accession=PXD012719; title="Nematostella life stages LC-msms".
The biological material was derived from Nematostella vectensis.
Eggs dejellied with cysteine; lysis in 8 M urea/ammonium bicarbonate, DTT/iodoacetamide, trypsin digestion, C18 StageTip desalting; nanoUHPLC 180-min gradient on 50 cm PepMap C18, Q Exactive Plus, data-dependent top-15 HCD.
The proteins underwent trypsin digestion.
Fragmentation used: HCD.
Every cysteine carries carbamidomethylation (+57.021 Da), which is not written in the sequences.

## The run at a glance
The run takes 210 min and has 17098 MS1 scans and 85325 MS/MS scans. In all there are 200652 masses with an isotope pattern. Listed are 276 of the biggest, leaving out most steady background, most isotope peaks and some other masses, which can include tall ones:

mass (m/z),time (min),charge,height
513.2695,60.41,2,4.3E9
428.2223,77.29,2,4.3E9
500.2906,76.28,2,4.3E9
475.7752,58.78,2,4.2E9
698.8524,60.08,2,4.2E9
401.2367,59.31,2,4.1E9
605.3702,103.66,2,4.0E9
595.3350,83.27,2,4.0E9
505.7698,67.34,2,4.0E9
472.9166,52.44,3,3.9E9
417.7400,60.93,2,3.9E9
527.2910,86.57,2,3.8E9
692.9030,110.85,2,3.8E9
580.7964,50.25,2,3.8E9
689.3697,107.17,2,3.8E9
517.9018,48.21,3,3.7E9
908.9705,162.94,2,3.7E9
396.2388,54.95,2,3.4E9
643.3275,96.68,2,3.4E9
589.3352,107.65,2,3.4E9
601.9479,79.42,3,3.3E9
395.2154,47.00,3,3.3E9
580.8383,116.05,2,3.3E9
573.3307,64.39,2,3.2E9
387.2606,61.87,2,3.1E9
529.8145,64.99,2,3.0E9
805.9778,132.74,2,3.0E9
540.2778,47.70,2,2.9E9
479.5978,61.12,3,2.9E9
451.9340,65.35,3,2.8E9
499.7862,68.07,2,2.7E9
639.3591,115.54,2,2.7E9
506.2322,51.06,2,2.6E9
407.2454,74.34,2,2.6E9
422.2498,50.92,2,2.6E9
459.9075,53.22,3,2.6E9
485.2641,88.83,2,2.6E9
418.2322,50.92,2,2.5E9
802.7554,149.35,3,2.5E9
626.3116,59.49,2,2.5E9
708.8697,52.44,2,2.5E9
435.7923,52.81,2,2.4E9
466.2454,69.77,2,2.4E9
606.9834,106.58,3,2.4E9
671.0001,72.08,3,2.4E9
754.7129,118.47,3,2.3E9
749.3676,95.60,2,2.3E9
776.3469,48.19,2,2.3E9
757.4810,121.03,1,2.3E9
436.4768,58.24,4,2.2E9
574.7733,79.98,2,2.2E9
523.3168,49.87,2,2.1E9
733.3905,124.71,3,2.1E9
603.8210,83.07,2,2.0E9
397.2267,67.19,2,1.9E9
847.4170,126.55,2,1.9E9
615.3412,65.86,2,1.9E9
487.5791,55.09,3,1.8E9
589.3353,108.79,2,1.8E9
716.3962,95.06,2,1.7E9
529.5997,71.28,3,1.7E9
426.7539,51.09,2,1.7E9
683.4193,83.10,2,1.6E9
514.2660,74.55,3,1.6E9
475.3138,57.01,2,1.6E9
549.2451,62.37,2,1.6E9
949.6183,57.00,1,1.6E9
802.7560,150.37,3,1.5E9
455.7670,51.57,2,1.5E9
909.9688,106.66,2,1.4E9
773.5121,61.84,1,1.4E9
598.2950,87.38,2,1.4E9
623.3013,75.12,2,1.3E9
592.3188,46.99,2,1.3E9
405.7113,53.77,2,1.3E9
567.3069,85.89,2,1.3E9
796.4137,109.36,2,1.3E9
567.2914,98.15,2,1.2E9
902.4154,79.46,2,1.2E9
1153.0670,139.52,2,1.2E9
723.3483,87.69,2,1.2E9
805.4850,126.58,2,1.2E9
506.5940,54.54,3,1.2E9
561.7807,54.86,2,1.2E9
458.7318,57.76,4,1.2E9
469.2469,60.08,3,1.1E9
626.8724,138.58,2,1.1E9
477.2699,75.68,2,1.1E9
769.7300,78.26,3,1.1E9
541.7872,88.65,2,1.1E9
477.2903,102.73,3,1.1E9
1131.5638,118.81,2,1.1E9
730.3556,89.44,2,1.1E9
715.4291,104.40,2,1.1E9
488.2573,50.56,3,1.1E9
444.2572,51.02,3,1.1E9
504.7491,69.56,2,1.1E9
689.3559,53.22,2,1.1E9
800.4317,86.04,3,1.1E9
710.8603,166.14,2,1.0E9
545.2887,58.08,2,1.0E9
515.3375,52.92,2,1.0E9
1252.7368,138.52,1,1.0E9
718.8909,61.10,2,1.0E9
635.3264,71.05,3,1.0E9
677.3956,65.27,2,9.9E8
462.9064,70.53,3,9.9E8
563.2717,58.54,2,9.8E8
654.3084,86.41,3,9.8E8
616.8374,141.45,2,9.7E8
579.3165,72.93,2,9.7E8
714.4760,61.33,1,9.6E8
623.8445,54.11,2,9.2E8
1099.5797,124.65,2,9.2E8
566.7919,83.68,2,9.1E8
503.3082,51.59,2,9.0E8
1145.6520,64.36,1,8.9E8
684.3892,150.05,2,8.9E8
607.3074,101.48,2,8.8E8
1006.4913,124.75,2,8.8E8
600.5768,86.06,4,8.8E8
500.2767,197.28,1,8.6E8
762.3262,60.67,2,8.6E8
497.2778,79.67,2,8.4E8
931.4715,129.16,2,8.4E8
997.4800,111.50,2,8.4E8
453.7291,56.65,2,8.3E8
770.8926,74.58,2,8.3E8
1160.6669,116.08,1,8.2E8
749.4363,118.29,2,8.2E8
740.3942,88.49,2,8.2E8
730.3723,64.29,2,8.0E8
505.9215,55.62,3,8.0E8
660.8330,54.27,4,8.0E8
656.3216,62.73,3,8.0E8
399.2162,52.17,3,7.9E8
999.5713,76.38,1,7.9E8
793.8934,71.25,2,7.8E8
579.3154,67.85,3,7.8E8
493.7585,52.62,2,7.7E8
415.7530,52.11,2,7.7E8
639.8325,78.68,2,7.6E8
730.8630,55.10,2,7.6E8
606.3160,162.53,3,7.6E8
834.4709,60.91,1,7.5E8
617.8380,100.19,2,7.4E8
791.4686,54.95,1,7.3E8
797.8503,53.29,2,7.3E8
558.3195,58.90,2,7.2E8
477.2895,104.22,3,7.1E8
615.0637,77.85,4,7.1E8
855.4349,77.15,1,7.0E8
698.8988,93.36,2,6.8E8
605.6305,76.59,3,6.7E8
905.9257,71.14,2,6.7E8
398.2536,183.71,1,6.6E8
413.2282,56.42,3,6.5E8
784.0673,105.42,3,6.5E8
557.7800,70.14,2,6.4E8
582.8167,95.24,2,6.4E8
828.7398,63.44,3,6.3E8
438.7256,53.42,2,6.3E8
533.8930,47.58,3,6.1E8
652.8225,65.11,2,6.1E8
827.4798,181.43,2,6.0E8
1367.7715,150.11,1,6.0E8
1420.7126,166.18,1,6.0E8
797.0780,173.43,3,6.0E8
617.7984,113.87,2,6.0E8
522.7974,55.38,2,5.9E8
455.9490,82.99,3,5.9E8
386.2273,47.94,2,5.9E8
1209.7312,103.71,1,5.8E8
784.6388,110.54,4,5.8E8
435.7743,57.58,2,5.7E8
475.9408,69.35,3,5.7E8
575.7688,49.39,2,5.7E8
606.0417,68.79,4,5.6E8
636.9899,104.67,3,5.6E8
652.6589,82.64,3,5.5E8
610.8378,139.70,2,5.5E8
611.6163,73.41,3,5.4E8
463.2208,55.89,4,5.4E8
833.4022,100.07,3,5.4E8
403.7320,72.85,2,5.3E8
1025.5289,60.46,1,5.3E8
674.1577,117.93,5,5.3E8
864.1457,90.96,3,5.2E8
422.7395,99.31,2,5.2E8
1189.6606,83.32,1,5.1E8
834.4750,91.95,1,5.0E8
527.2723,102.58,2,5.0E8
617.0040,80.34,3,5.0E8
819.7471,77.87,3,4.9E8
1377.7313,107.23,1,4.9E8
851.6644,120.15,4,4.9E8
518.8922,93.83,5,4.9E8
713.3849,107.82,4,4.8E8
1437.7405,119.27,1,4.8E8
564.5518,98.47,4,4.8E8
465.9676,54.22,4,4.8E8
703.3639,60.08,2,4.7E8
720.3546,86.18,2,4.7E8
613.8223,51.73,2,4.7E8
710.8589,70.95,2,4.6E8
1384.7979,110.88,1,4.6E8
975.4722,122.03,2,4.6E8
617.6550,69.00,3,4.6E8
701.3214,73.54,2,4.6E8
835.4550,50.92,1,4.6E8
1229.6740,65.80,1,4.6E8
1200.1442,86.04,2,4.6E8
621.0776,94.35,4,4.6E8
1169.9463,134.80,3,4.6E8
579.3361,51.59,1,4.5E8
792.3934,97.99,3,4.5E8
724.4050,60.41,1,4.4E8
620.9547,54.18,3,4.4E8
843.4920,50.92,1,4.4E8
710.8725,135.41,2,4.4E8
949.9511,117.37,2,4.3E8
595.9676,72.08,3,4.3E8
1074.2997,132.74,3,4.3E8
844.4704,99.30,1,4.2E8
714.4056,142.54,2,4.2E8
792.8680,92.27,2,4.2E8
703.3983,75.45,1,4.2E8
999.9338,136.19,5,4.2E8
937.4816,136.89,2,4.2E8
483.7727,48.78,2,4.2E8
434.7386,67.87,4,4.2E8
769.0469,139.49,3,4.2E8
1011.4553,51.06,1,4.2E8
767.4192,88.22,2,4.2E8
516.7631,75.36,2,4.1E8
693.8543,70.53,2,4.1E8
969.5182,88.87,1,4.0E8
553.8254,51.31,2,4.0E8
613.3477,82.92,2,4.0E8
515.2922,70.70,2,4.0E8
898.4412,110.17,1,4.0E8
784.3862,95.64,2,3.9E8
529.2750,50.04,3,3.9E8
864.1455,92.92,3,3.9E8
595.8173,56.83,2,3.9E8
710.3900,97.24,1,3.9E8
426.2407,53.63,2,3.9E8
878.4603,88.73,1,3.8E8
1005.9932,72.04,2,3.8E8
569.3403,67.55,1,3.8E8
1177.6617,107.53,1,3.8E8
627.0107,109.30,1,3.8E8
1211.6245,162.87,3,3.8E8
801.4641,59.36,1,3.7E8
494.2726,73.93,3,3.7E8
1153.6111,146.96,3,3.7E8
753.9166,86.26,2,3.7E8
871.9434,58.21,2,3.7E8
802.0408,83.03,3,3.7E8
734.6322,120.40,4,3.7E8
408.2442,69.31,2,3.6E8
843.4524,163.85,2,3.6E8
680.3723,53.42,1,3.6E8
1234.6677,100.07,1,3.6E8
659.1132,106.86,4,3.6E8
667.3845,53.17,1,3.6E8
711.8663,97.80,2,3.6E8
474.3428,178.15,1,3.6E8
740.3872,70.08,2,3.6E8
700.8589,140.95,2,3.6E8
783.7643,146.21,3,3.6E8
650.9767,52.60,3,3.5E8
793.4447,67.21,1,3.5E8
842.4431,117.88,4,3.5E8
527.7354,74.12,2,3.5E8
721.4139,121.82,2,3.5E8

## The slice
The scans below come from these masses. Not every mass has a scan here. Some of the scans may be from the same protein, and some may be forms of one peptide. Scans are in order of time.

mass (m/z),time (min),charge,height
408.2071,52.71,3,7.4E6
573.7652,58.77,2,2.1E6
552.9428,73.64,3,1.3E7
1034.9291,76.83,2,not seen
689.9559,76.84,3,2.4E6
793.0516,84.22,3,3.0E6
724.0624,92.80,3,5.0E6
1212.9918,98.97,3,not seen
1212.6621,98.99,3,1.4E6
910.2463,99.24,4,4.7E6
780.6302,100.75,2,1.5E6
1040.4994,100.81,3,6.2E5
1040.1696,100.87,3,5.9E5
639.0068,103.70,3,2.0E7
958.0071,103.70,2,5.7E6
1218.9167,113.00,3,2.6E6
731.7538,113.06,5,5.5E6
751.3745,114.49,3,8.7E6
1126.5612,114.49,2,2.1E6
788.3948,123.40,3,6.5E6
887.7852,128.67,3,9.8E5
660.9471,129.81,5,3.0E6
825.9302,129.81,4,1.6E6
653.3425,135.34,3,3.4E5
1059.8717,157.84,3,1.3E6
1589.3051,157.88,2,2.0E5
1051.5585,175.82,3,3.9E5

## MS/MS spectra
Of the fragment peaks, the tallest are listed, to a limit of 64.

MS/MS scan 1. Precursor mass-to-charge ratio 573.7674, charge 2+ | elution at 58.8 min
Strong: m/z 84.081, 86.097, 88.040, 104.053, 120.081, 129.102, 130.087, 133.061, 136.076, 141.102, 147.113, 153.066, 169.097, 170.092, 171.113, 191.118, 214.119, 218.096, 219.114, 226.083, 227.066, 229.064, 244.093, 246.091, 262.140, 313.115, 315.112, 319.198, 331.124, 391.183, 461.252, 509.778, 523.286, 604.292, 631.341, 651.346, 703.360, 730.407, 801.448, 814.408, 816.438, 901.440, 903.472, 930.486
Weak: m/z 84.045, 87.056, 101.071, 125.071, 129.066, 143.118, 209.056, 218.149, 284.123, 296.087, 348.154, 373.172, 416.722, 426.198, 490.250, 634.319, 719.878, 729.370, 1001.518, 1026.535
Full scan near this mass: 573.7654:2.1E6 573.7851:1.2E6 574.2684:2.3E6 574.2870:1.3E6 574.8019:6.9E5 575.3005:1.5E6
Possible sequences:
* NMSYQGFTAK, firm
Source protein: leucine--tRNA ligase (NEMVEDRAFT_v1g107058, A7S766)
Fragment ions: a2 = 218.096 | imm F = 120.081 | y8 = 901.440 | b2 = 246.091 | y1-18 = 129.102 | y1 = 147.113 | y7 = 814.408 | imm M = 104.053 | imm Y = 136.076 | y5 = 523.286 | imm K-17 = 84.081 | y3 = 319.198 | b2-17 = 229.064 | y6 = 651.346 | b3-18 = 315.112 | y1-17 = 130.087 | y6-17 = 634.319 | imm Q = 101.071 | a1 = 87.056 | y2 = 218.149 | imm Q-17 = 84.045
Probably mixed in: DQSLVNVEDK (2+), giving b2 = 244.093 | y2 = 262.140 | b3 = 331.124 | y3 = 391.183 | y4 = 490.250 | y5 = 604.292 | y6 = 703.360 | y8 = 903.472

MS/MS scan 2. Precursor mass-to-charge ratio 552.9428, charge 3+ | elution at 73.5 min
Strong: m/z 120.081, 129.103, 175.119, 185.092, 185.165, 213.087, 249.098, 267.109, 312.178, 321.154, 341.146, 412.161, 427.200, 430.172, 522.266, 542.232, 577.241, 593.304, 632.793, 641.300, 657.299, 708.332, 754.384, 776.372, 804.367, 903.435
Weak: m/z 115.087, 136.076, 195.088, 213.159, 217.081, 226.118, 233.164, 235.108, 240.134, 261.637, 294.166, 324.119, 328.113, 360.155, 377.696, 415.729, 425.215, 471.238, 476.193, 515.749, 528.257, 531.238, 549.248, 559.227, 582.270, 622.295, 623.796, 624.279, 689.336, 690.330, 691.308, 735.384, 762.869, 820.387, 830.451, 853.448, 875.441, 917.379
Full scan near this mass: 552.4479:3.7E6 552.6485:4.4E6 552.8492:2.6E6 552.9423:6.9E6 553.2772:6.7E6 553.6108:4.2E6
Possible sequences:
* HGYIGEFVIVDDHR, firm
Source protein: 40S ribosomal protein S15a (NEMVEDRAFT_v1g159589, A7RJV0)
Fragment ions: imm F = 120.081 | y2 = 312.178 | b7 = 804.367 | y5 = 641.300 | y6 = 754.384 | b6 = 657.299 | b8 = 903.435 | y4 = 542.232 | y1 = 175.119 | internal-VI-28 = 185.165 | a7 = 776.372 | y3 = 427.200 | y5^2 = 321.154 | y7 = 853.448 | imm Y = 136.076 | b4 = 471.238 | b5 = 528.257 | b2 = 195.088 | y2-18 = 294.166 | y5-17 = 624.279 | internal-VI = 213.159 | a8 = 875.441 | y6^2 = 377.696

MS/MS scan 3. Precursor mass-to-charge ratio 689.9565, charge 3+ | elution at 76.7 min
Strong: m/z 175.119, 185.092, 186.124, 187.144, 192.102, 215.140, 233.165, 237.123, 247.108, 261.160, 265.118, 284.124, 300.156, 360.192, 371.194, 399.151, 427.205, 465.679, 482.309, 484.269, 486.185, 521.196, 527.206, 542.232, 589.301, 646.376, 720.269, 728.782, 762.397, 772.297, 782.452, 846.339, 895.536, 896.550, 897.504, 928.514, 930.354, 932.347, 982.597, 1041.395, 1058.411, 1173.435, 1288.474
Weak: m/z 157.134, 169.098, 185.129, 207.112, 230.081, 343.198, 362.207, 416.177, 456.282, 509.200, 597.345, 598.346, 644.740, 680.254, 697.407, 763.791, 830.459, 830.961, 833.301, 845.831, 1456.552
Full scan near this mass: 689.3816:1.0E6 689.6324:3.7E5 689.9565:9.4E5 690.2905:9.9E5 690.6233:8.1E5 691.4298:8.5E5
Possible sequences:
* YTIFSPADDQPCMDHDR, firm
Source protein: leucine--tRNA ligase (NEMVEDRAFT_v1g107058, A7S766)
Fragment ions: y7 = 930.354 | y12^2 = 728.782 | b2-18 = 247.108 | a2 = 237.123 | y13^2 = 772.297 | y3 = 427.205 | b3-18 = 360.192 | b2 = 265.118 | y1 = 175.119 | internal-PADD = 399.151 | internal-PAD = 284.124 | y7^2 = 465.679 | internal-IF-28 = 233.165 | y8 = 1058.411 | internal-PADDQ = 527.206 | internal-TI-28 = 187.144 | y10 = 1288.474 | y12-17^2 = 720.269 | y4 = 542.232 | y9 = 1173.435 | y8-17^2 = 521.196 | internal-TI = 215.140 | y14^2+i = 846.339 | internal-IF = 261.160 | y8-17 = 1041.395 | internal-SP = 185.092 | y14^2 = 845.831 | internal-PA = 169.098 | y10^2 = 644.740 | y12 = 1456.552 | y13-17^2 = 763.791 | internal-TIF = 362.207 | y6 = 833.301 | y11^2 = 680.254

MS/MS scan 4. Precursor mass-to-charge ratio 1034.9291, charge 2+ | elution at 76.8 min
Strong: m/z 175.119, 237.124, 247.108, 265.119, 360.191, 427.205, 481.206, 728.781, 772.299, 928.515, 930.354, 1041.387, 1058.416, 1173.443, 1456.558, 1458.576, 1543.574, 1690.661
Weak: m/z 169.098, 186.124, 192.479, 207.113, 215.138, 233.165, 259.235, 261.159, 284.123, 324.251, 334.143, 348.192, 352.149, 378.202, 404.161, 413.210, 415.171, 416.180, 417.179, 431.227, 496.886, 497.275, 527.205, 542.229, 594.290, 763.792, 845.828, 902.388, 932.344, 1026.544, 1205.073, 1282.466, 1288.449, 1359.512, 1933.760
Possible sequences:
* YTIFSPADDQPCMDHDR isolated at M+1, firm
Source protein: leucine--tRNA ligase (NEMVEDRAFT_v1g107058, A7S766)
Fragment ions: y12 = 1456.558 | y7 = 930.354 | b3-18 = 360.191 | y3 = 427.205 | b2-18 = 247.108 | y12^2 = 728.781 | b2 = 265.119 | y13 = 1543.574 | y9 = 1173.443 | y8 = 1058.416 | y8-17 = 1041.387 | y1 = 175.119 | y13^2 = 772.299 | a2 = 237.124 | y14 = 1690.661 | y11 = 1359.512 | internal-TI = 215.138 | y4 = 542.229 | internal-PAD = 284.123 | b5-18 = 594.290 | y14^2 = 845.828 | b3 = 378.202 | y10 = 1288.449 | internal-IF-28 = 233.165 | y15^2 = 902.388 | internal-IF = 261.159 | y13-17^2 = 763.792 | internal-IFS = 348.192 | internal-PA = 169.098

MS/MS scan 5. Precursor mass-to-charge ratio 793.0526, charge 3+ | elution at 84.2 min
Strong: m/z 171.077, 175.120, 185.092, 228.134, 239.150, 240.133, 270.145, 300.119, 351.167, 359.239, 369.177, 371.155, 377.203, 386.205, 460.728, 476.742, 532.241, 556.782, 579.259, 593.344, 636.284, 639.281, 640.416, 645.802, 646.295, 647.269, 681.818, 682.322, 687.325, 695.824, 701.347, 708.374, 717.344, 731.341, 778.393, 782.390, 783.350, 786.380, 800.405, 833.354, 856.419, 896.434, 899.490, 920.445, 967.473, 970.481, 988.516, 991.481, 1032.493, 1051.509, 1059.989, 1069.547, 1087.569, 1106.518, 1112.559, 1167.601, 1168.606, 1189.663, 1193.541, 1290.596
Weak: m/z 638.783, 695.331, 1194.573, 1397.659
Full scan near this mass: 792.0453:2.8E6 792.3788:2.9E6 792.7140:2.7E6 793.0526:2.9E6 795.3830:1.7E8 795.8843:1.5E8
Possible sequences:
* EDKGTGIVTSVPSDAPDDYAALR, firm
Source protein: leucine--tRNA ligase (NEMVEDRAFT_v1g107058, A7S766)
Fragment ions: y12 = 1290.596 | y8 = 920.445 | y12^2 = 645.802 | y9 = 991.481 | internal-PSD = 300.119 | b10-18 = 970.481 | y5 = 593.344 | y8^2 = 460.728 | b7 = 701.347 | y3 = 359.239 | internal-PSDA = 371.155 | y6 = 708.374 | y1 = 175.120 | y11 = 1193.541 | y10 = 1106.518 | b11 = 1087.569 | b12-17 = 1167.601 | b11-18 = 1069.547 | b8 = 800.405 | b8-18 = 782.390 | y13^2 = 695.331

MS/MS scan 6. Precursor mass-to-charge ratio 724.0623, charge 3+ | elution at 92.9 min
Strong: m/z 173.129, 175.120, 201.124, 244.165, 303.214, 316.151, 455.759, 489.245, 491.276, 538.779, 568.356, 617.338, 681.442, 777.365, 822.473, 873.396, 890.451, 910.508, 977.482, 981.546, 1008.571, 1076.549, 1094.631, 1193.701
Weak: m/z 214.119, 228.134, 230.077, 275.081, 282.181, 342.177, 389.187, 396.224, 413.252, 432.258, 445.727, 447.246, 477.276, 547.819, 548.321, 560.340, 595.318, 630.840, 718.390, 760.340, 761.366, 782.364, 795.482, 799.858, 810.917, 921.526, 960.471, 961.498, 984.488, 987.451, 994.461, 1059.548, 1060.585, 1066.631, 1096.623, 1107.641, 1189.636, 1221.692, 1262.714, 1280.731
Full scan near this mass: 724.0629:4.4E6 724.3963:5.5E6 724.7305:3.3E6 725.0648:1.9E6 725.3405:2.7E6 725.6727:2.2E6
Possible sequences:
* VRVNVLNDALVSICNAEKR, firm
Source protein: 40S ribosomal protein S15a (NEMVEDRAFT_v1g159589, A7RJV0)
Fragment ions: y8 = 977.482 | b9 = 981.546 | y6 = 777.365 | b10 = 1094.631 | y9 = 1076.549 | b8 = 910.508 | internal-SI-28 = 173.129 | b8^2 = 455.759 | y7 = 890.451 | b9^2 = 491.276 | y8^2 = 489.245 | b5 = 568.356 | y9^2 = 538.779 | y2 = 303.214 | y1 = 175.120 | y5 = 617.338 | b6 = 681.442 | b11 = 1193.701 | internal-SI = 201.124 | internal-LN = 228.134 | a10 = 1066.631 | y10 = 1189.636 | internal-VN = 214.119 | b12-18 = 1262.714 | b8-17^2 = 447.246 | y10^2 = 595.318 | y6^2 = 389.187 | y7^2 = 445.727 | b10^2+i = 548.321 | precursor-17^3 = 718.390 | b10^2 = 547.819 | internal-ND = 230.077 | internal-CN = 275.081 | y6-17 = 760.340 | b12 = 1280.731 | y3 = 432.258 | y11^2 = 630.840 | b7 = 795.482

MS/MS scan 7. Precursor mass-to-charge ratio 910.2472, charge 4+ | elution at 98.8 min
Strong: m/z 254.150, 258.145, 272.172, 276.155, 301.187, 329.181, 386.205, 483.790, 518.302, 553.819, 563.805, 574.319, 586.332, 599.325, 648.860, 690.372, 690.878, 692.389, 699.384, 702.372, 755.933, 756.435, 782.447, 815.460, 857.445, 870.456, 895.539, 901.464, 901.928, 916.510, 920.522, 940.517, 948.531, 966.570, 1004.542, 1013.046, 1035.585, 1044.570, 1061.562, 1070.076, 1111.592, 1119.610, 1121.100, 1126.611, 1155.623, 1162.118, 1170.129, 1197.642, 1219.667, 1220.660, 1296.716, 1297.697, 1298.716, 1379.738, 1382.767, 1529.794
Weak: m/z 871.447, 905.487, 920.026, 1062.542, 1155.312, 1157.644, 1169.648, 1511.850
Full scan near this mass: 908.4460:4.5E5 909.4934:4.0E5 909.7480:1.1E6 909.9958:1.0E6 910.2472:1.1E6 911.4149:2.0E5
Possible sequences:
* ATGVTRPVIACAVTVNEGSQLKPQIQTLQNAIEK isolated at M+3, firm
Source protein: Ribosomal protein eL8/eL30/eS12/Gadd45 domain-containing protein (NEMVEDRAFT_v1g170685, A7SHG4)
Fragment ions: y12 = 1382.767 | y19^2 = 1070.076 | y17^2 = 948.531 | y21^2 = 1170.129 | b12^2 = 599.325 | b10 = 966.570 | b12 = 1197.642 | b9 = 895.539 | b13 = 1296.716 | b14-17^2 = 690.878 | y20^2 = 1119.610 | b14-18^2 = 690.372 | b14^2 = 699.384 | b11^2 = 563.805 | y8 = 916.510 | b11 = 1126.611 | b13^2 = 648.860 | y19-17^2 = 1061.562 | y18^2 = 1013.046 | y13^2+i = 756.435 | b6 = 586.332 | y13^2 = 755.933 | b8 = 782.447 | y22^2 = 1219.667 | y2 = 276.155 | y7 = 815.460 | y6 = 702.372 | y9 = 1044.570 | b14-18 = 1379.738 | b17^2 = 870.456 | a4 = 301.187 | y16^2+i = 920.522 | b10^2 = 483.790 | b4 = 329.181 | y18-17^2 = 1004.542 | y5 = 574.319 | y2-18 = 258.145 | internal-GSQL = 386.205 | y16^2 = 920.026 | y10 = 1157.644 | a12 = 1169.648

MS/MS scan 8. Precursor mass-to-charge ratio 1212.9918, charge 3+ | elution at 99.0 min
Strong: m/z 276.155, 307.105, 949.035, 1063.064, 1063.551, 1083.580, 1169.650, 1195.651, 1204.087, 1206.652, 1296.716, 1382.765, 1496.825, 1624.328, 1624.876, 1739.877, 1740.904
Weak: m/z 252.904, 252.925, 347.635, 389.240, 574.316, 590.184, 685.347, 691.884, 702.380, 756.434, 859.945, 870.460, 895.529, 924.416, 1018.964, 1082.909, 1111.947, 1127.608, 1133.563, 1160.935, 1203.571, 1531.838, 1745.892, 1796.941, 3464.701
Possible sequences:
* ATGVTRPVIACAVTVNEGSQLKPQIQTLQNAIEK isolated at M+2, tentative
* ATGVTRPVIACAVTVNEGSQ(deam)LKPQIQTLQNAIEK isolated at M+1, speculative
Deamidation and a 13C precursor both add about 1 Da.
Source protein: Ribosomal protein eL8/eL30/eS12/Gadd45 domain-containing protein (NEMVEDRAFT_v1g170685, A7SHG4)
Fragment ions for the first candidate: y12 = 1382.765 | b13 = 1296.716 | b15 = 1496.825 | precursor-17^3 = 1206.652 | b21^2 = 1063.064 | y2 = 276.155 | y5 = 574.316 | b18 = 1796.941 | y6-17 = 685.347 | b17^2 = 870.460 | y6 = 702.380 | b9 = 895.529 | y3 = 389.240 | y12^2 = 691.884

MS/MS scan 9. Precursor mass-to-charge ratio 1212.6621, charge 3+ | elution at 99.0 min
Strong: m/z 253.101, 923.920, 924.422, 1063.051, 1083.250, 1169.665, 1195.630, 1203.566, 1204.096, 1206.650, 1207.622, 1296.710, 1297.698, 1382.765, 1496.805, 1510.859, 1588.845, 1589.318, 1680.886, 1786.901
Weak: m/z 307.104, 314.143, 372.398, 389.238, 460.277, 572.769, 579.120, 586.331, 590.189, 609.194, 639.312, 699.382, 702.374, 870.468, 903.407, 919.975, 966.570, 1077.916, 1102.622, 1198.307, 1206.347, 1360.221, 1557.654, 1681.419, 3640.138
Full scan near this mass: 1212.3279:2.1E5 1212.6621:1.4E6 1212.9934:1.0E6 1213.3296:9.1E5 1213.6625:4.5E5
Possible sequences:
* ATGVTRPVIACAVTVNEGSQLKPQIQTLQNAIEK isolated at M+1, good
Source protein: Ribosomal protein eL8/eL30/eS12/Gadd45 domain-containing protein (NEMVEDRAFT_v1g170685, A7SHG4)
Fragment ions: y12 = 1382.765 | precursor-17^3 = 1206.650 | b13 = 1296.710 | b15 = 1496.805 | y13 = 1510.859 | b21^2 = 1063.051 | y6 = 702.374 | b6 = 586.331 | y3 = 389.238 | b10 = 966.570 | b14^2 = 699.382 | b17^2 = 870.468 | b26^2 = 1360.221 | y4 = 460.277

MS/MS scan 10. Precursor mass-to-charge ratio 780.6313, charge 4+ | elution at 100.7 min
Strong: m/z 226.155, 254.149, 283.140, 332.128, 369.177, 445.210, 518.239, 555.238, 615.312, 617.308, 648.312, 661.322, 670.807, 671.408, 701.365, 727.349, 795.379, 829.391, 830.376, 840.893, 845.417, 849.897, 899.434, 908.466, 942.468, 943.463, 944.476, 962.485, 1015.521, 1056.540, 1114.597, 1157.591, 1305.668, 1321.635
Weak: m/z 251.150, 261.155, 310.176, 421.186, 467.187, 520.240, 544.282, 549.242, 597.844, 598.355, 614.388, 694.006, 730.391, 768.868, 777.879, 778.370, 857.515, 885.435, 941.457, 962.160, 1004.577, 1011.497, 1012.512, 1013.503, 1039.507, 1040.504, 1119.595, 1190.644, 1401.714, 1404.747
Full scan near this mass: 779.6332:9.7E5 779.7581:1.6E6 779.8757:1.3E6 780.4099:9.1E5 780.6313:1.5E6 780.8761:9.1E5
Possible sequences:
* HTISDRDGESIELTSGVPNAMIFVQNCK isolated at M+1, good
Source protein: C-CAP/cofactor C-like domain-containing protein (NEMVEDRAFT_v1g242688, A7S3Z2)
Fragment ions: y6 = 795.379 | b16-18^2 = 840.893 | b12^2 = 670.807 | b17^2 = 899.434 | internal-PNA = 283.140 | b16^2 = 849.897 | internal-GVP = 254.149 | b13^2 = 727.349 | y7 = 908.466 | y5 = 648.312 | y11^2 = 661.322 | y11 = 1321.635 | y3 = 421.186 | b20^2 = 1040.504 | b20^3 = 694.006 | y8 = 1039.507 | y4 = 549.242 | b14^2 = 777.879 | b14-18^2 = 768.868

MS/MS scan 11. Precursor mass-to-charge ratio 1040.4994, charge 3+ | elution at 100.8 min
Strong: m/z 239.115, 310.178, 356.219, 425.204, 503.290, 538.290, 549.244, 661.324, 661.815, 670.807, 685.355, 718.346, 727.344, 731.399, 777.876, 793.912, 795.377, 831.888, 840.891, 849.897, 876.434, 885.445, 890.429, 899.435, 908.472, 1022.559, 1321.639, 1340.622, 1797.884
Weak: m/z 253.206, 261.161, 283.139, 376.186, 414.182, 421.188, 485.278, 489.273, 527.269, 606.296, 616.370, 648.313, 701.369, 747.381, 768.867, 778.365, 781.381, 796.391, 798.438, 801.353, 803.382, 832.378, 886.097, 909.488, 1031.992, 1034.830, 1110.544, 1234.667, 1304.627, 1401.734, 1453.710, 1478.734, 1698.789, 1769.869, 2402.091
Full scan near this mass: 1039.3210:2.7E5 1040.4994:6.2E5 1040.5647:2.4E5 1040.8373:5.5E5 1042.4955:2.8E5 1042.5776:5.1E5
Possible sequences:
* HTISDRDGESIELTSGVPNAMIFVQNCK isolated at M+1, good
Source protein: C-CAP/cofactor C-like domain-containing protein (NEMVEDRAFT_v1g242688, A7S3Z2)
Fragment ions: y11 = 1321.639 | b16-18^2 = 840.891 | b16^2 = 849.897 | b17^2 = 899.435 | b13^2 = 727.344 | b12^2 = 670.807 | y6 = 795.377 | y11^2 = 661.324 | b12-18^2 = 661.815 | b14^2 = 777.876 | y7 = 908.472 | internal-IEL = 356.219 | b13-18^2 = 718.346 | b17 = 1797.884 | b17-18^2 = 890.429 | y4 = 549.244 | b2 = 239.115 | b12 = 1340.622 | b14-18^2 = 768.867 | y5 = 648.313 | a17 = 1769.869 | internal-PNA = 283.139 | internal-PNAM = 414.182 | y11-17 = 1304.627 | y9 = 1110.544 | b13 = 1453.710 | b16 = 1698.789 | y6-17 = 778.365 | y3 = 421.188 | b11^2 = 606.296 | internal-IF = 261.161 | b20-17^2 = 1031.992 | internal-PNAMI = 527.269

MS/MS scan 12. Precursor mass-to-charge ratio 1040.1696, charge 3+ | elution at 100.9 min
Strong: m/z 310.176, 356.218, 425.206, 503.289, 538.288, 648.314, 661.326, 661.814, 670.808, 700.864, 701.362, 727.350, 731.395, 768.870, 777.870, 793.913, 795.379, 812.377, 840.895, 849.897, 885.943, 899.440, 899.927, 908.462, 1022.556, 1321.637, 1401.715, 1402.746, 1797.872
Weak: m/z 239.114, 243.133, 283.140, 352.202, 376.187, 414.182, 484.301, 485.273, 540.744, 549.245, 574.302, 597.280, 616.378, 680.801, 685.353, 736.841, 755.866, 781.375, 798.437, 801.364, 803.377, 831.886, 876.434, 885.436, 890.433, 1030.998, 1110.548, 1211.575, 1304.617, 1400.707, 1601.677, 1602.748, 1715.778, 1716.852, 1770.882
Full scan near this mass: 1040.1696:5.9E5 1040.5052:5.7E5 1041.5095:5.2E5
Possible sequences:
* HTISDRDGESIELTSGVPNAMIFVQNCK, good
Source protein: C-CAP/cofactor C-like domain-containing protein (NEMVEDRAFT_v1g242688, A7S3Z2)
Fragment ions: y11 = 1321.637 | b16-18^2 = 840.895 | b12^2 = 670.808 | b16^2 = 849.897 | y11^2 = 661.326 | b17^2 = 899.440 | y6 = 795.379 | b17 = 1797.872 | b13^2 = 727.350 | b14^2 = 777.870 | internal-IEL = 356.218 | b12-18^2 = 661.814 | y7 = 908.462 | b14-18^2 = 768.870 | b15-18^2 = 812.377 | y5 = 648.314 | y4 = 549.245 | b17-18^2 = 890.433 | y9 = 1110.548 | internal-IE = 243.133 | internal-PNAM = 414.182 | internal-PNA = 283.140 | b2 = 239.114 | y11-17 = 1304.617 | b11 = 1211.575 | b11-18^2 = 597.280 | b10-18^2 = 540.744 | b3 = 352.202

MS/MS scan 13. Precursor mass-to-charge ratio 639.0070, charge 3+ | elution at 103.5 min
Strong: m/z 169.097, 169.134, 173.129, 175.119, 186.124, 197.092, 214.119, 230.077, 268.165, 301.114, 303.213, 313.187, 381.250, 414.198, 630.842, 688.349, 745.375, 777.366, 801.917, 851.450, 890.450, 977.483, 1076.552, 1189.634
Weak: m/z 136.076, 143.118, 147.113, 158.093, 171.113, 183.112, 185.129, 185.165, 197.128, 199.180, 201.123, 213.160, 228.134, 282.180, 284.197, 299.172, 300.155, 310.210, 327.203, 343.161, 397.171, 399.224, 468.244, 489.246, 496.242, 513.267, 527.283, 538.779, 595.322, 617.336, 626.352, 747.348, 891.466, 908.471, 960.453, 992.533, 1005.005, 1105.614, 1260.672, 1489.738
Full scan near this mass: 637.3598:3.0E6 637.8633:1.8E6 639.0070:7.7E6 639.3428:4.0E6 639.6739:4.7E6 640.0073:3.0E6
Relative to scan 6, this peptide measures about 255.17 Da lighter. Recurring here: that scan's y7, y8, y8^2, y9, y9^2, y10, y10^2 and y11^2. Shifted by that mass: scan 6's b5 to 313.187 (b3 here).
Possible sequences:
* VNVLNDALVSICNAEKR, firm
Source protein: 40S ribosomal protein S15a (NEMVEDRAFT_v1g159589, A7RJV0)
Fragment ions: b2 = 214.119 | y8 = 977.483 | y9 = 1076.552 | y14^2 = 801.917 | y13^2 = 745.375 | internal-NDA = 301.114 | y6 = 777.366 | a2 = 186.124 | b3 = 313.187 | internal-LNDA = 414.198 | b2-17 = 197.092 | y15^2 = 851.450 | y7 = 890.450 | y10 = 1189.634 | internal-SI-28 = 173.129 | y2 = 303.213 | internal-ND = 230.077 | y12^2 = 688.349 | y11^2 = 630.842 | y1 = 175.119 | internal-VL-28 = 185.165 | internal-SI = 201.123 | internal-LND = 343.161 | y5 = 617.336 | y8^2 = 489.246 | internal-VL = 213.160 | y10^2 = 595.322 | y16^2 = 908.471 | y11 = 1260.672 | internal-NVL = 327.203 | y8-17 = 960.453 | internal-DAL = 300.155 | y9^2 = 538.779 | internal-LN = 228.134 | internal-AL = 185.129 | internal-DALV = 399.224 | y1-17 = 158.093 | internal-SI-18 = 183.112 | internal-ALV = 284.197 | y13 = 1489.738

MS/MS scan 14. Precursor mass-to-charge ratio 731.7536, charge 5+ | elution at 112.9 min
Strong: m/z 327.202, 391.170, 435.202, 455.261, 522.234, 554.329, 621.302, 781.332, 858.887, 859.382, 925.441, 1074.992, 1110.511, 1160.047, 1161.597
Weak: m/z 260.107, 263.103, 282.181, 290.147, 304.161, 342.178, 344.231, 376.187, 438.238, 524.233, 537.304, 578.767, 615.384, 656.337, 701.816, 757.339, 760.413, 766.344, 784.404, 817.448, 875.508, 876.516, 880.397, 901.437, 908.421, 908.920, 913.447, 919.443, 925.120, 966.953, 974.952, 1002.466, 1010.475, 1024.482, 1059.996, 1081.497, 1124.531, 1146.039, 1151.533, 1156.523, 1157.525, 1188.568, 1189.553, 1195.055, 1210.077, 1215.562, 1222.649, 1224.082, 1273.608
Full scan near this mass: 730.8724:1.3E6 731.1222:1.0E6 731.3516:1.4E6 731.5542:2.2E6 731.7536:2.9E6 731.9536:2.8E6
Possible sequences:
* LNVQVTDGGYSQMVDHLSHAHLVAEAVCVSMER isolated at M+2, good
Source protein: Lipoxygenase domain-containing protein (NEMVEDRAFT_v1g19046, A7T2W7)
Fragment ions: y4 = 522.234 | y6 = 781.332 | y5 = 621.302 | b3 = 327.202 | y3 = 435.202 | y6^2 = 391.170 | b4 = 455.261 | b5 = 554.329 | b5-17 = 537.304 | y2 = 304.161 | b4-17 = 438.238 | internal-QM = 260.107 | internal-NVQ = 342.178 | b26^3 = 925.120 | y7 = 880.397 | b25^3 = 901.437

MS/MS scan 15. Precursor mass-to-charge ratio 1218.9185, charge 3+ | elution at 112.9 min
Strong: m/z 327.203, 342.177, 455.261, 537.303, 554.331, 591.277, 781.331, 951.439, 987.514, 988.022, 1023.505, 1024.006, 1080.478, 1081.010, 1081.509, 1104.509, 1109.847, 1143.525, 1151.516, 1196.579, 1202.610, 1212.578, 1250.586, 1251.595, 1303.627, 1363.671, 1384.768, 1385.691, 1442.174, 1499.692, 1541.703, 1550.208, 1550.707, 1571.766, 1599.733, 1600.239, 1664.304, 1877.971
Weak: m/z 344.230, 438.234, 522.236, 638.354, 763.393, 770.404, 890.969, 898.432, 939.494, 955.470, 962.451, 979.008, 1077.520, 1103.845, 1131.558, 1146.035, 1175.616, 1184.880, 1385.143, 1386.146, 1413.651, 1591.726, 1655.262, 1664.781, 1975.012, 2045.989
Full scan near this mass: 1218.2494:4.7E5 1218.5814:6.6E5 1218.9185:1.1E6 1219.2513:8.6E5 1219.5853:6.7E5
Possible sequences:
* LNVQVTDGGYSQMVDHLSHAHLVAEAVCVSMER isolated at M+2, firm
Source protein: Lipoxygenase domain-containing protein (NEMVEDRAFT_v1g19046, A7T2W7)
Fragment ions: y28^2+i = 1550.707 | y29^2+i = 1600.239 | y28^2 = 1550.208 | y26^2 = 1442.174 | b3 = 327.203 | b4 = 455.261 | b23^2 = 1251.595 | y18^2+i = 1024.006 | y10 = 1151.516 | y11 = 1250.586 | y29^2 = 1599.733 | y19^2+i = 1081.509 | y18^2 = 1023.505 | b5 = 554.331 | precursor-17^3 = 1212.578 | b5-17 = 537.303 | y9 = 1080.478 | y12 = 1363.671 | y27^2 = 1499.692 | y23^2 = 1303.627 | y8 = 951.439 | internal-NVQ = 342.177 | y14 = 1571.766 | y28-17^2 = 1541.703 | y19^2 = 1081.010 | y6 = 781.331 | b4-17 = 438.234 | y18 = 2045.989 | y16^2 = 898.432 | b7 = 770.404 | y25^2 = 1413.651 | b6-17 = 638.354 | y4 = 522.236 | y24^2 = 1385.143 | y30-17^2 = 1655.262

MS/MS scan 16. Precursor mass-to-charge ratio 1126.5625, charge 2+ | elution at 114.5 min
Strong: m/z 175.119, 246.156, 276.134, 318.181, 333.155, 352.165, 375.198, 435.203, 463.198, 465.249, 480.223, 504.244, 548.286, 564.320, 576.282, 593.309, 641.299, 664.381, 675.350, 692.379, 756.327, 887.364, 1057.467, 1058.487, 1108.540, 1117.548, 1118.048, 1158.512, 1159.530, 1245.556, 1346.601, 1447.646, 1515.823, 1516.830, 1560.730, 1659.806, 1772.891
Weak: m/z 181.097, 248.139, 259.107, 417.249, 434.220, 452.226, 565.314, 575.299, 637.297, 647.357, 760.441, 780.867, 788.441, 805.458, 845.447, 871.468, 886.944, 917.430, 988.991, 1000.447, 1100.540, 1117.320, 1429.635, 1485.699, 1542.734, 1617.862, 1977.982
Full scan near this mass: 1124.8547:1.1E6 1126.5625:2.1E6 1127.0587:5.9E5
Possible sequences:
* QFGFLVLTTSTGIMDHEEAR, good
Source protein: 40S ribosomal protein S15a (NEMVEDRAFT_v1g159589, A7RJV0)
Fragment ions: y13 = 1447.646 | y14 = 1560.730 | precursor-17^2 = 1118.048 | y5 = 641.299 | y12 = 1346.601 | b5-17 = 576.282 | b4-17 = 463.198 | y11 = 1245.556 | y15 = 1659.806 | precursor-18^2 = 1117.548 | y9 = 1057.467 | b6-17 = 675.350 | y10 = 1158.512 | y7 = 887.364 | internal-FGFL = 465.249 | y6 = 756.327 | y2 = 246.156 | b4 = 480.223 | b5 = 593.309 | y16 = 1772.891 | y1 = 175.119 | b3 = 333.155 | internal-FGF = 352.165 | b6 = 692.379 | b2 = 276.134 | internal-GFL = 318.181 | y3 = 375.198 | a6 = 664.381 | y4 = 504.244 | internal-GFLV = 417.249 | y18^2 = 988.991 | a2 = 248.139 | a5 = 565.314 | b7 = 805.458 | b5-18 = 575.299 | y14^2 = 780.867 | a4 = 452.226 | y13-18 = 1429.635 | y16^2 = 886.944 | y14-18 = 1542.734 | b2-17 = 259.107 | b7-17 = 788.441 | y8 = 1000.447

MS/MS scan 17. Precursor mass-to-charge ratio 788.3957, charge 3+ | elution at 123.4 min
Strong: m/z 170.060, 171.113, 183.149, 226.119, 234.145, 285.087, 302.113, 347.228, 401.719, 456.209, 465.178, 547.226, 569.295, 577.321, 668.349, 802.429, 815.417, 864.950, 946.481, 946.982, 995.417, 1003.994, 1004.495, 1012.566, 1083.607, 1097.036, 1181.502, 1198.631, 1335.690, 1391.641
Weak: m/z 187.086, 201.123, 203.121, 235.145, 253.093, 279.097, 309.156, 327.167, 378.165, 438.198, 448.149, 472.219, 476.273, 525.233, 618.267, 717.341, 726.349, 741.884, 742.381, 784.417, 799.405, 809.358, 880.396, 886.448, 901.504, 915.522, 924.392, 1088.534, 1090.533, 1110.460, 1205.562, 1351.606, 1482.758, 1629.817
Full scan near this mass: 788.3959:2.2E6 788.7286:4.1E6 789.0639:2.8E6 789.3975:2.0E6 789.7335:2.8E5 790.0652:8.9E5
Possible sequences:
* AVWDYVFFHDAPLPQTEISK, firm
Source protein: leucine--tRNA ligase (NEMVEDRAFT_v1g107058, A7S766)
Fragment ions: y7 = 802.429 | y9 = 1012.566 | y17^2+i = 1004.495 | y18^2 = 1097.036 | internal-WD = 302.113 | y7^2 = 401.719 | b2 = 171.113 | y16^2+i = 946.982 | y17^2 = 1003.994 | y10 = 1083.607 | y2 = 234.145 | y16^2 = 946.481 | y11 = 1198.631 | y5 = 577.321 | y12^2 = 668.349 | y12 = 1335.690 | y14^2 = 815.417 | y15^2 = 864.950 | internal-FFHD = 547.226 | internal-PQ = 226.119 | internal-PQTE = 456.209 | internal-WDY = 465.178 | y3 = 347.228 | internal-PQTEI = 569.295 | b4 = 472.219 | y13^2+i = 742.381 | y13 = 1482.758 | internal-DYV = 378.165 | internal-HD = 253.093 | internal-PQT = 327.167 | y4 = 476.273 | internal-DY = 279.097 | y8 = 915.522 | internal-PQT-18 = 309.156 | b11 = 1351.606 | internal-DYVF = 525.233 | y7-18 = 784.417 | y13^2 = 741.884 | y14 = 1629.817 | internal-IS = 201.123

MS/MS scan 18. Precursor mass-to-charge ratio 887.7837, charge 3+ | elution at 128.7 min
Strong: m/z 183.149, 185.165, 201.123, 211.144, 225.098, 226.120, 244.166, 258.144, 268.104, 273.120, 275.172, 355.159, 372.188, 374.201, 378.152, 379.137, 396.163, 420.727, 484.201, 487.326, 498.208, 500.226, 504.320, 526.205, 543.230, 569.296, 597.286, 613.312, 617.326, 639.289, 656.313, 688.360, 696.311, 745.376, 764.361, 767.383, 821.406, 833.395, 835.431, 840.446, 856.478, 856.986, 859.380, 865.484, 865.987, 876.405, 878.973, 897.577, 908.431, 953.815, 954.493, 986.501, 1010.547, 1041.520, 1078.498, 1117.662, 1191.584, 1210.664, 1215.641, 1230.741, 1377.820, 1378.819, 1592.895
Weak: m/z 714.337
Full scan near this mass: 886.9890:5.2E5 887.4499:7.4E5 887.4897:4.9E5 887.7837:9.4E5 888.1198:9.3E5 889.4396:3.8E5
Possible sequences:
* TGNVTYQWQIMQSLGIPQEEIPK isolated at M+1, good
Source protein: leucine--tRNA ligase (NEMVEDRAFT_v1g107058, A7S766)
Fragment ions: y7 = 840.446 | y9 = 1010.547 | internal-PQEEI = 597.286 | y2 = 244.166 | internal-PQEE = 484.201 | y7^2 = 420.727 | b9 = 1078.498 | internal-SLG = 258.144 | b3 = 273.120 | b10 = 1191.584 | b4-17 = 355.159 | y11 = 1210.664 | b4 = 372.188 | b7 = 764.361

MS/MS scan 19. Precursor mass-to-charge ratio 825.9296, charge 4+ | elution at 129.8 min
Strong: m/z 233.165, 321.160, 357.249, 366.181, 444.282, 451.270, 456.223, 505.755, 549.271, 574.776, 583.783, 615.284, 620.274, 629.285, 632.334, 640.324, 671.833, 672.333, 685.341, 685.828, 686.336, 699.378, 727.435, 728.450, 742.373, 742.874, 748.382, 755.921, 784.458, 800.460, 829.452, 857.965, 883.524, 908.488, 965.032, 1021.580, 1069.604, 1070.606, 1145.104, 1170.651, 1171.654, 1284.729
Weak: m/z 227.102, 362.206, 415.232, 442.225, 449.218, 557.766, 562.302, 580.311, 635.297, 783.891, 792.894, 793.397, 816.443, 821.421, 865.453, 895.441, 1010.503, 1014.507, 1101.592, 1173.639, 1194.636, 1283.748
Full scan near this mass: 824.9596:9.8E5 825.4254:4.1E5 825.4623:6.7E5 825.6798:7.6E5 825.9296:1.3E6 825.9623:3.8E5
Possible sequences:
* YLRDHPEVSCLLTGFLGSILQERPENVR isolated at M+2, good
Source protein: RIIa domain-containing protein 1 (NEMVEDRAFT_v1g201387, A7RSB0)
Fragment ions: y16^2 = 908.488 | y15^2 = 857.965 | y17^2 = 965.032 | b5 = 685.341 | b11^2+i = 686.336 | y12^2 = 699.378 | b11^2 = 685.828 | b10^2 = 629.285 | b7^2 = 456.223 | b8^2 = 505.755 | y14^2 = 829.452 | y18^2 = 1021.580 | b12^2+i = 742.874 | y13^2 = 755.921 | b12^2 = 742.373 | y20^2 = 1145.104 | b9^2 = 549.271 | y19^2 = 1101.592 | y9-17^2 = 562.302 | b8 = 1010.503 | b13^2+i = 793.397 | b18-18^2 = 1014.507 | y21^2 = 1194.636 | b13-18^2 = 783.891 | b13^2 = 792.894

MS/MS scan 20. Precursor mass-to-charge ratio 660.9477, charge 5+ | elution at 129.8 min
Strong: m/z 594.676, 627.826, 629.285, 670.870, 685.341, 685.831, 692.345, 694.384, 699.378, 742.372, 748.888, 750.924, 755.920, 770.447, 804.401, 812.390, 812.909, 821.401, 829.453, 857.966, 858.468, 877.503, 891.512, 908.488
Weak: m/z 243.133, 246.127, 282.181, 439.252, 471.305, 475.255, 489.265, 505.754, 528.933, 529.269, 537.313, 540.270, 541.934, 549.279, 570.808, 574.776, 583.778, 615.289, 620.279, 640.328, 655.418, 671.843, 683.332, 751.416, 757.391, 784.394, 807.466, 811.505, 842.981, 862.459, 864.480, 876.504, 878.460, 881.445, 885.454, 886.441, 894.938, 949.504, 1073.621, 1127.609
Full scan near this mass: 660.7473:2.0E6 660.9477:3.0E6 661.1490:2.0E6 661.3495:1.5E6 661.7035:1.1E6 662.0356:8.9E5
Possible sequences:
* YLRDHPEVSCLLTGFLGSILQERPENVR isolated at M+2, good
Source protein: RIIa domain-containing protein 1 (NEMVEDRAFT_v1g201387, A7RSB0)
Fragment ions: y12^2 = 699.378 | y13^2 = 755.920 | y16^2 = 908.488 | b11^2 = 685.831 | b10^2 = 629.285 | y15^2+i = 858.468 | y15^2 = 857.966 | b14^2 = 821.401 | b14-18^2 = 812.390 | y11^2 = 670.870 | b5 = 685.341 | y14^2 = 829.453 | b12^2 = 742.372 | y9^2 = 570.808 | b9^2 = 549.279 | b13^3+i = 529.269 | b10-18^2 = 620.279 | b15^2 = 894.938 | b8^2 = 505.754 | b9-18^2 = 540.270 | b13^3 = 528.933

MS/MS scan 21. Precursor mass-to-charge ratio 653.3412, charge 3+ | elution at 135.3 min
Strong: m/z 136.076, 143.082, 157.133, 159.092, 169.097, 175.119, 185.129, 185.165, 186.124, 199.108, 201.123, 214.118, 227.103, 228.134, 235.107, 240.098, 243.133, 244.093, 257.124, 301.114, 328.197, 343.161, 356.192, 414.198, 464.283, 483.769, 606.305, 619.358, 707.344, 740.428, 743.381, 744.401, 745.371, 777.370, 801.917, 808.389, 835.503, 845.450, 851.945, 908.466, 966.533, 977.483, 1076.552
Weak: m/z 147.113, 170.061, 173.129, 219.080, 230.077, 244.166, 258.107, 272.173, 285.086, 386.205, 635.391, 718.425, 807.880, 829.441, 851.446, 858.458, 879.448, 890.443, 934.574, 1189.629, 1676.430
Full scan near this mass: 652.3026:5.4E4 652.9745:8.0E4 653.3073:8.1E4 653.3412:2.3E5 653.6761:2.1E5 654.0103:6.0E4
Against scan 13, this peptide measures about 43.00 Da heavier. Shared peaks include that scan's y7, y8, y9, y10, y13^2, y14^2, y15^2 and y16^2. Shifted by that mass: that scan's b2 to 257.124, b3 to 356.192.
Possible sequences:
* (carb)-VNVLNDALVSICNAEKR, fair
Source protein: 40S ribosomal protein S15a (NEMVEDRAFT_v1g159589, A7RJV0), if the peptide is right
Fragment ions: y8 = 977.483 | b2 = 257.124 | y14^2 = 801.917 | y9 = 1076.552 | y13^2 = 745.371 | b1 = 143.082 | y1 = 175.119 | y6 = 777.370 | internal-LNDA = 414.198 | internal-NDA = 301.114 | internal-LND = 343.161 | b3 = 356.192 | y16^2 = 908.466 | a3 = 328.197 | b2-17 = 240.098 | y10 = 1189.629 | y15^2 = 851.446 | y7 = 890.443

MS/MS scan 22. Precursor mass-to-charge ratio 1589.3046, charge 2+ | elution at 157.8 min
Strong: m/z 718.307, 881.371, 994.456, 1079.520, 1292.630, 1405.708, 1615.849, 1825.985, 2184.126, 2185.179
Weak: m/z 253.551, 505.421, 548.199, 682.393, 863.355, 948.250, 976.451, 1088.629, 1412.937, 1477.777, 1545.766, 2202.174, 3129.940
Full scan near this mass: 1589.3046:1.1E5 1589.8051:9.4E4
Possible sequences:
* YGITDEMALPFNPIPIINVPGYGDLCAVK, good
Source protein: leucine--tRNA ligase (NEMVEDRAFT_v1g107058, A7S766)
Fragment ions: y10 = 1079.520 | y15 = 1615.849 | b8 = 881.371 | y17 = 1825.985 | b9 = 994.456 | y13 = 1405.708 | y12 = 1292.630 | b8-18 = 863.355 | b9-18 = 976.451

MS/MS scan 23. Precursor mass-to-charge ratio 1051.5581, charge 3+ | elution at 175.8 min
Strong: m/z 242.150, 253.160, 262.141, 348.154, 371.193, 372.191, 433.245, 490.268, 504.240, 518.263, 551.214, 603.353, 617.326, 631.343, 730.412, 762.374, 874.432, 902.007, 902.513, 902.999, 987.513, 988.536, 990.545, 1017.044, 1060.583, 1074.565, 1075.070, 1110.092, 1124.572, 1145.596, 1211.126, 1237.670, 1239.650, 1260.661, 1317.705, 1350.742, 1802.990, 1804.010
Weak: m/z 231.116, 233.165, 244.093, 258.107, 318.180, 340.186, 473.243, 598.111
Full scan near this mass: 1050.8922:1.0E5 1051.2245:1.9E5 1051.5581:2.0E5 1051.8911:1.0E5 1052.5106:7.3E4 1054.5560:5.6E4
Possible sequences:
* GIAEFIVMAADTEPLEILLHLPLLCEDK isolated at M+2, firm
Source protein: Ribosomal protein eL8/eL30/eS12/Gadd45 domain-containing protein (NEMVEDRAFT_v1g170685, A7SHG4)
Fragment ions: y7 = 874.432 | y15^2+i = 902.513 | y19^2 = 1110.092 | y18^2+i = 1075.070 | y8 = 987.513 | y20^2 = 1145.596 | y21^2 = 1211.126 | internal-AEF = 348.154 | b5 = 518.263 | y22^2 = 1260.661 | y9 = 1124.572 | y15 = 1802.990 | a5 = 490.268 | b3 = 242.150 | y4 = 551.214 | y10 = 1237.670 | b4 = 371.193 | y17^2 = 1017.044 | y11 = 1350.742 | y18^2 = 1074.565 | y15^2 = 902.007 | b6 = 631.343 | y2 = 262.141 | a6 = 603.353 | b7 = 730.412 | internal-EPL = 340.186 | internal-VM = 231.116 | internal-AAD = 258.107

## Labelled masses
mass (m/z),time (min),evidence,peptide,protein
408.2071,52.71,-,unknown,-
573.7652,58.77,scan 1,NMSYQGFTAK,leucine--tRNA ligase (A7S766)
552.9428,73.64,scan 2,HGYIGEFVIVDDHR,40S ribosomal protein S15a (A7RJV0)
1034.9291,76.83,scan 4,YTIFSPADDQPCMDHDR isolated at M+1,leucine--tRNA ligase (A7S766)
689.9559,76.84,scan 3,YTIFSPADDQPCMDHDR,leucine--tRNA ligase (A7S766)
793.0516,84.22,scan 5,EDKGTGIVTSVPSDAPDDYAALR,leucine--tRNA ligase (A7S766)
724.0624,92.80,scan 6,VRVNVLNDALVSICNAEKR,40S ribosomal protein S15a (A7RJV0)
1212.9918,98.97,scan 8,ATGVTRPVIACAVTVNEGSQLKPQIQTLQNAIEK isolated at M+2 (uncertain),Ribosomal protein eL8/eL30/eS12/Gadd45 domain-containing protein (A7SHG4)
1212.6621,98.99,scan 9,ATGVTRPVIACAVTVNEGSQLKPQIQTLQNAIEK isolated at M+1,Ribosomal protein eL8/eL30/eS12/Gadd45 domain-containing protein (A7SHG4)
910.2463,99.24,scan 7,ATGVTRPVIACAVTVNEGSQLKPQIQTLQNAIEK isolated at M+3,Ribosomal protein eL8/eL30/eS12/Gadd45 domain-containing protein (A7SHG4)
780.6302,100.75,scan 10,HTISDRDGESIELTSGVPNAMIFVQNCK isolated at M+1,C-CAP/cofactor C-like domain-containing protein (A7S3Z2)
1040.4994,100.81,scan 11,HTISDRDGESIELTSGVPNAMIFVQNCK isolated at M+1,C-CAP/cofactor C-like domain-containing protein (A7S3Z2)
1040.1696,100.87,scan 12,HTISDRDGESIELTSGVPNAMIFVQNCK,C-CAP/cofactor C-like domain-containing protein (A7S3Z2)
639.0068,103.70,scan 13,VNVLNDALVSICNAEKR,40S ribosomal protein S15a (A7RJV0)
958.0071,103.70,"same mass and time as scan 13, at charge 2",VNVLNDALVSICNAEKR,40S ribosomal protein S15a (A7RJV0)
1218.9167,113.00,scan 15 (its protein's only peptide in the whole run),LNVQVTDGGYSQMVDHLSHAHLVAEAVCVSMER isolated at M+2,Lipoxygenase domain-containing protein (A7T2W7) (rests on one peptide)
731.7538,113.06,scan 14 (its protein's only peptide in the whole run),LNVQVTDGGYSQMVDHLSHAHLVAEAVCVSMER isolated at M+2,Lipoxygenase domain-containing protein (A7T2W7) (rests on one peptide)
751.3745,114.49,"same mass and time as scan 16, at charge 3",QFGFLVLTTSTGIMDHEEAR,40S ribosomal protein S15a (A7RJV0)
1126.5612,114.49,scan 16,QFGFLVLTTSTGIMDHEEAR,40S ribosomal protein S15a (A7RJV0)
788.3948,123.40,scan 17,AVWDYVFFHDAPLPQTEISK,leucine--tRNA ligase (A7S766)
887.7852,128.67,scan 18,TGNVTYQWQIMQSLGIPQEEIPK isolated at M+1,leucine--tRNA ligase (A7S766)
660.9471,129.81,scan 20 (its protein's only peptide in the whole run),YLRDHPEVSCLLTGFLGSILQERPENVR isolated at M+2,RIIa domain-containing protein 1 (A7RSB0) (rests on one peptide)
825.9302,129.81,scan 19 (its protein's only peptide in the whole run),YLRDHPEVSCLLTGFLGSILQERPENVR isolated at M+2,RIIa domain-containing protein 1 (A7RSB0) (rests on one peptide)
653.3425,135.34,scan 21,(carb)-VNVLNDALVSICNAEKR (uncertain),"40S ribosomal protein S15a (A7RJV0), if the peptide is right"
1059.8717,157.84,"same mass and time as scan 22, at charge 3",YGITDEMALPFNPIPIINVPGYGDLCAVK,leucine--tRNA ligase (A7S766)
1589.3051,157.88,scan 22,YGITDEMALPFNPIPIINVPGYGDLCAVK,leucine--tRNA ligase (A7S766)
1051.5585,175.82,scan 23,GIAEFIVMAADTEPLEILLHLPLLCEDK isolated at M+2,Ribosomal protein eL8/eL30/eS12/Gadd45 domain-containing protein (A7SHG4)

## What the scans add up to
- Scans 1, 3, 4, 5, 17, 18 and 22: 6 peptides of leucine--tRNA ligase (NEMVEDRAFT_v1g107058, A7S766). These scans cover residues 9-31, 95-111, 206-215, 255-277, 289-317 and 506-525 of its 529 residues.
- Scans 2, 6, 13 and 16: 4 peptides of 40S ribosomal protein S15a (NEMVEDRAFT_v1g159589, A7RJV0). These scans cover residues 2-20, 44-57 and 98-117 of its 130 residues. Scan 21 may belong here too.
- Scans 7, 8, 9 and 23: 2 peptides of Ribosomal protein eL8/eL30/eS12/Gadd45 domain-containing protein (NEMVEDRAFT_v1g170685, A7SHG4). These scans cover residues 49-76 and 92-125 of its 128 residues.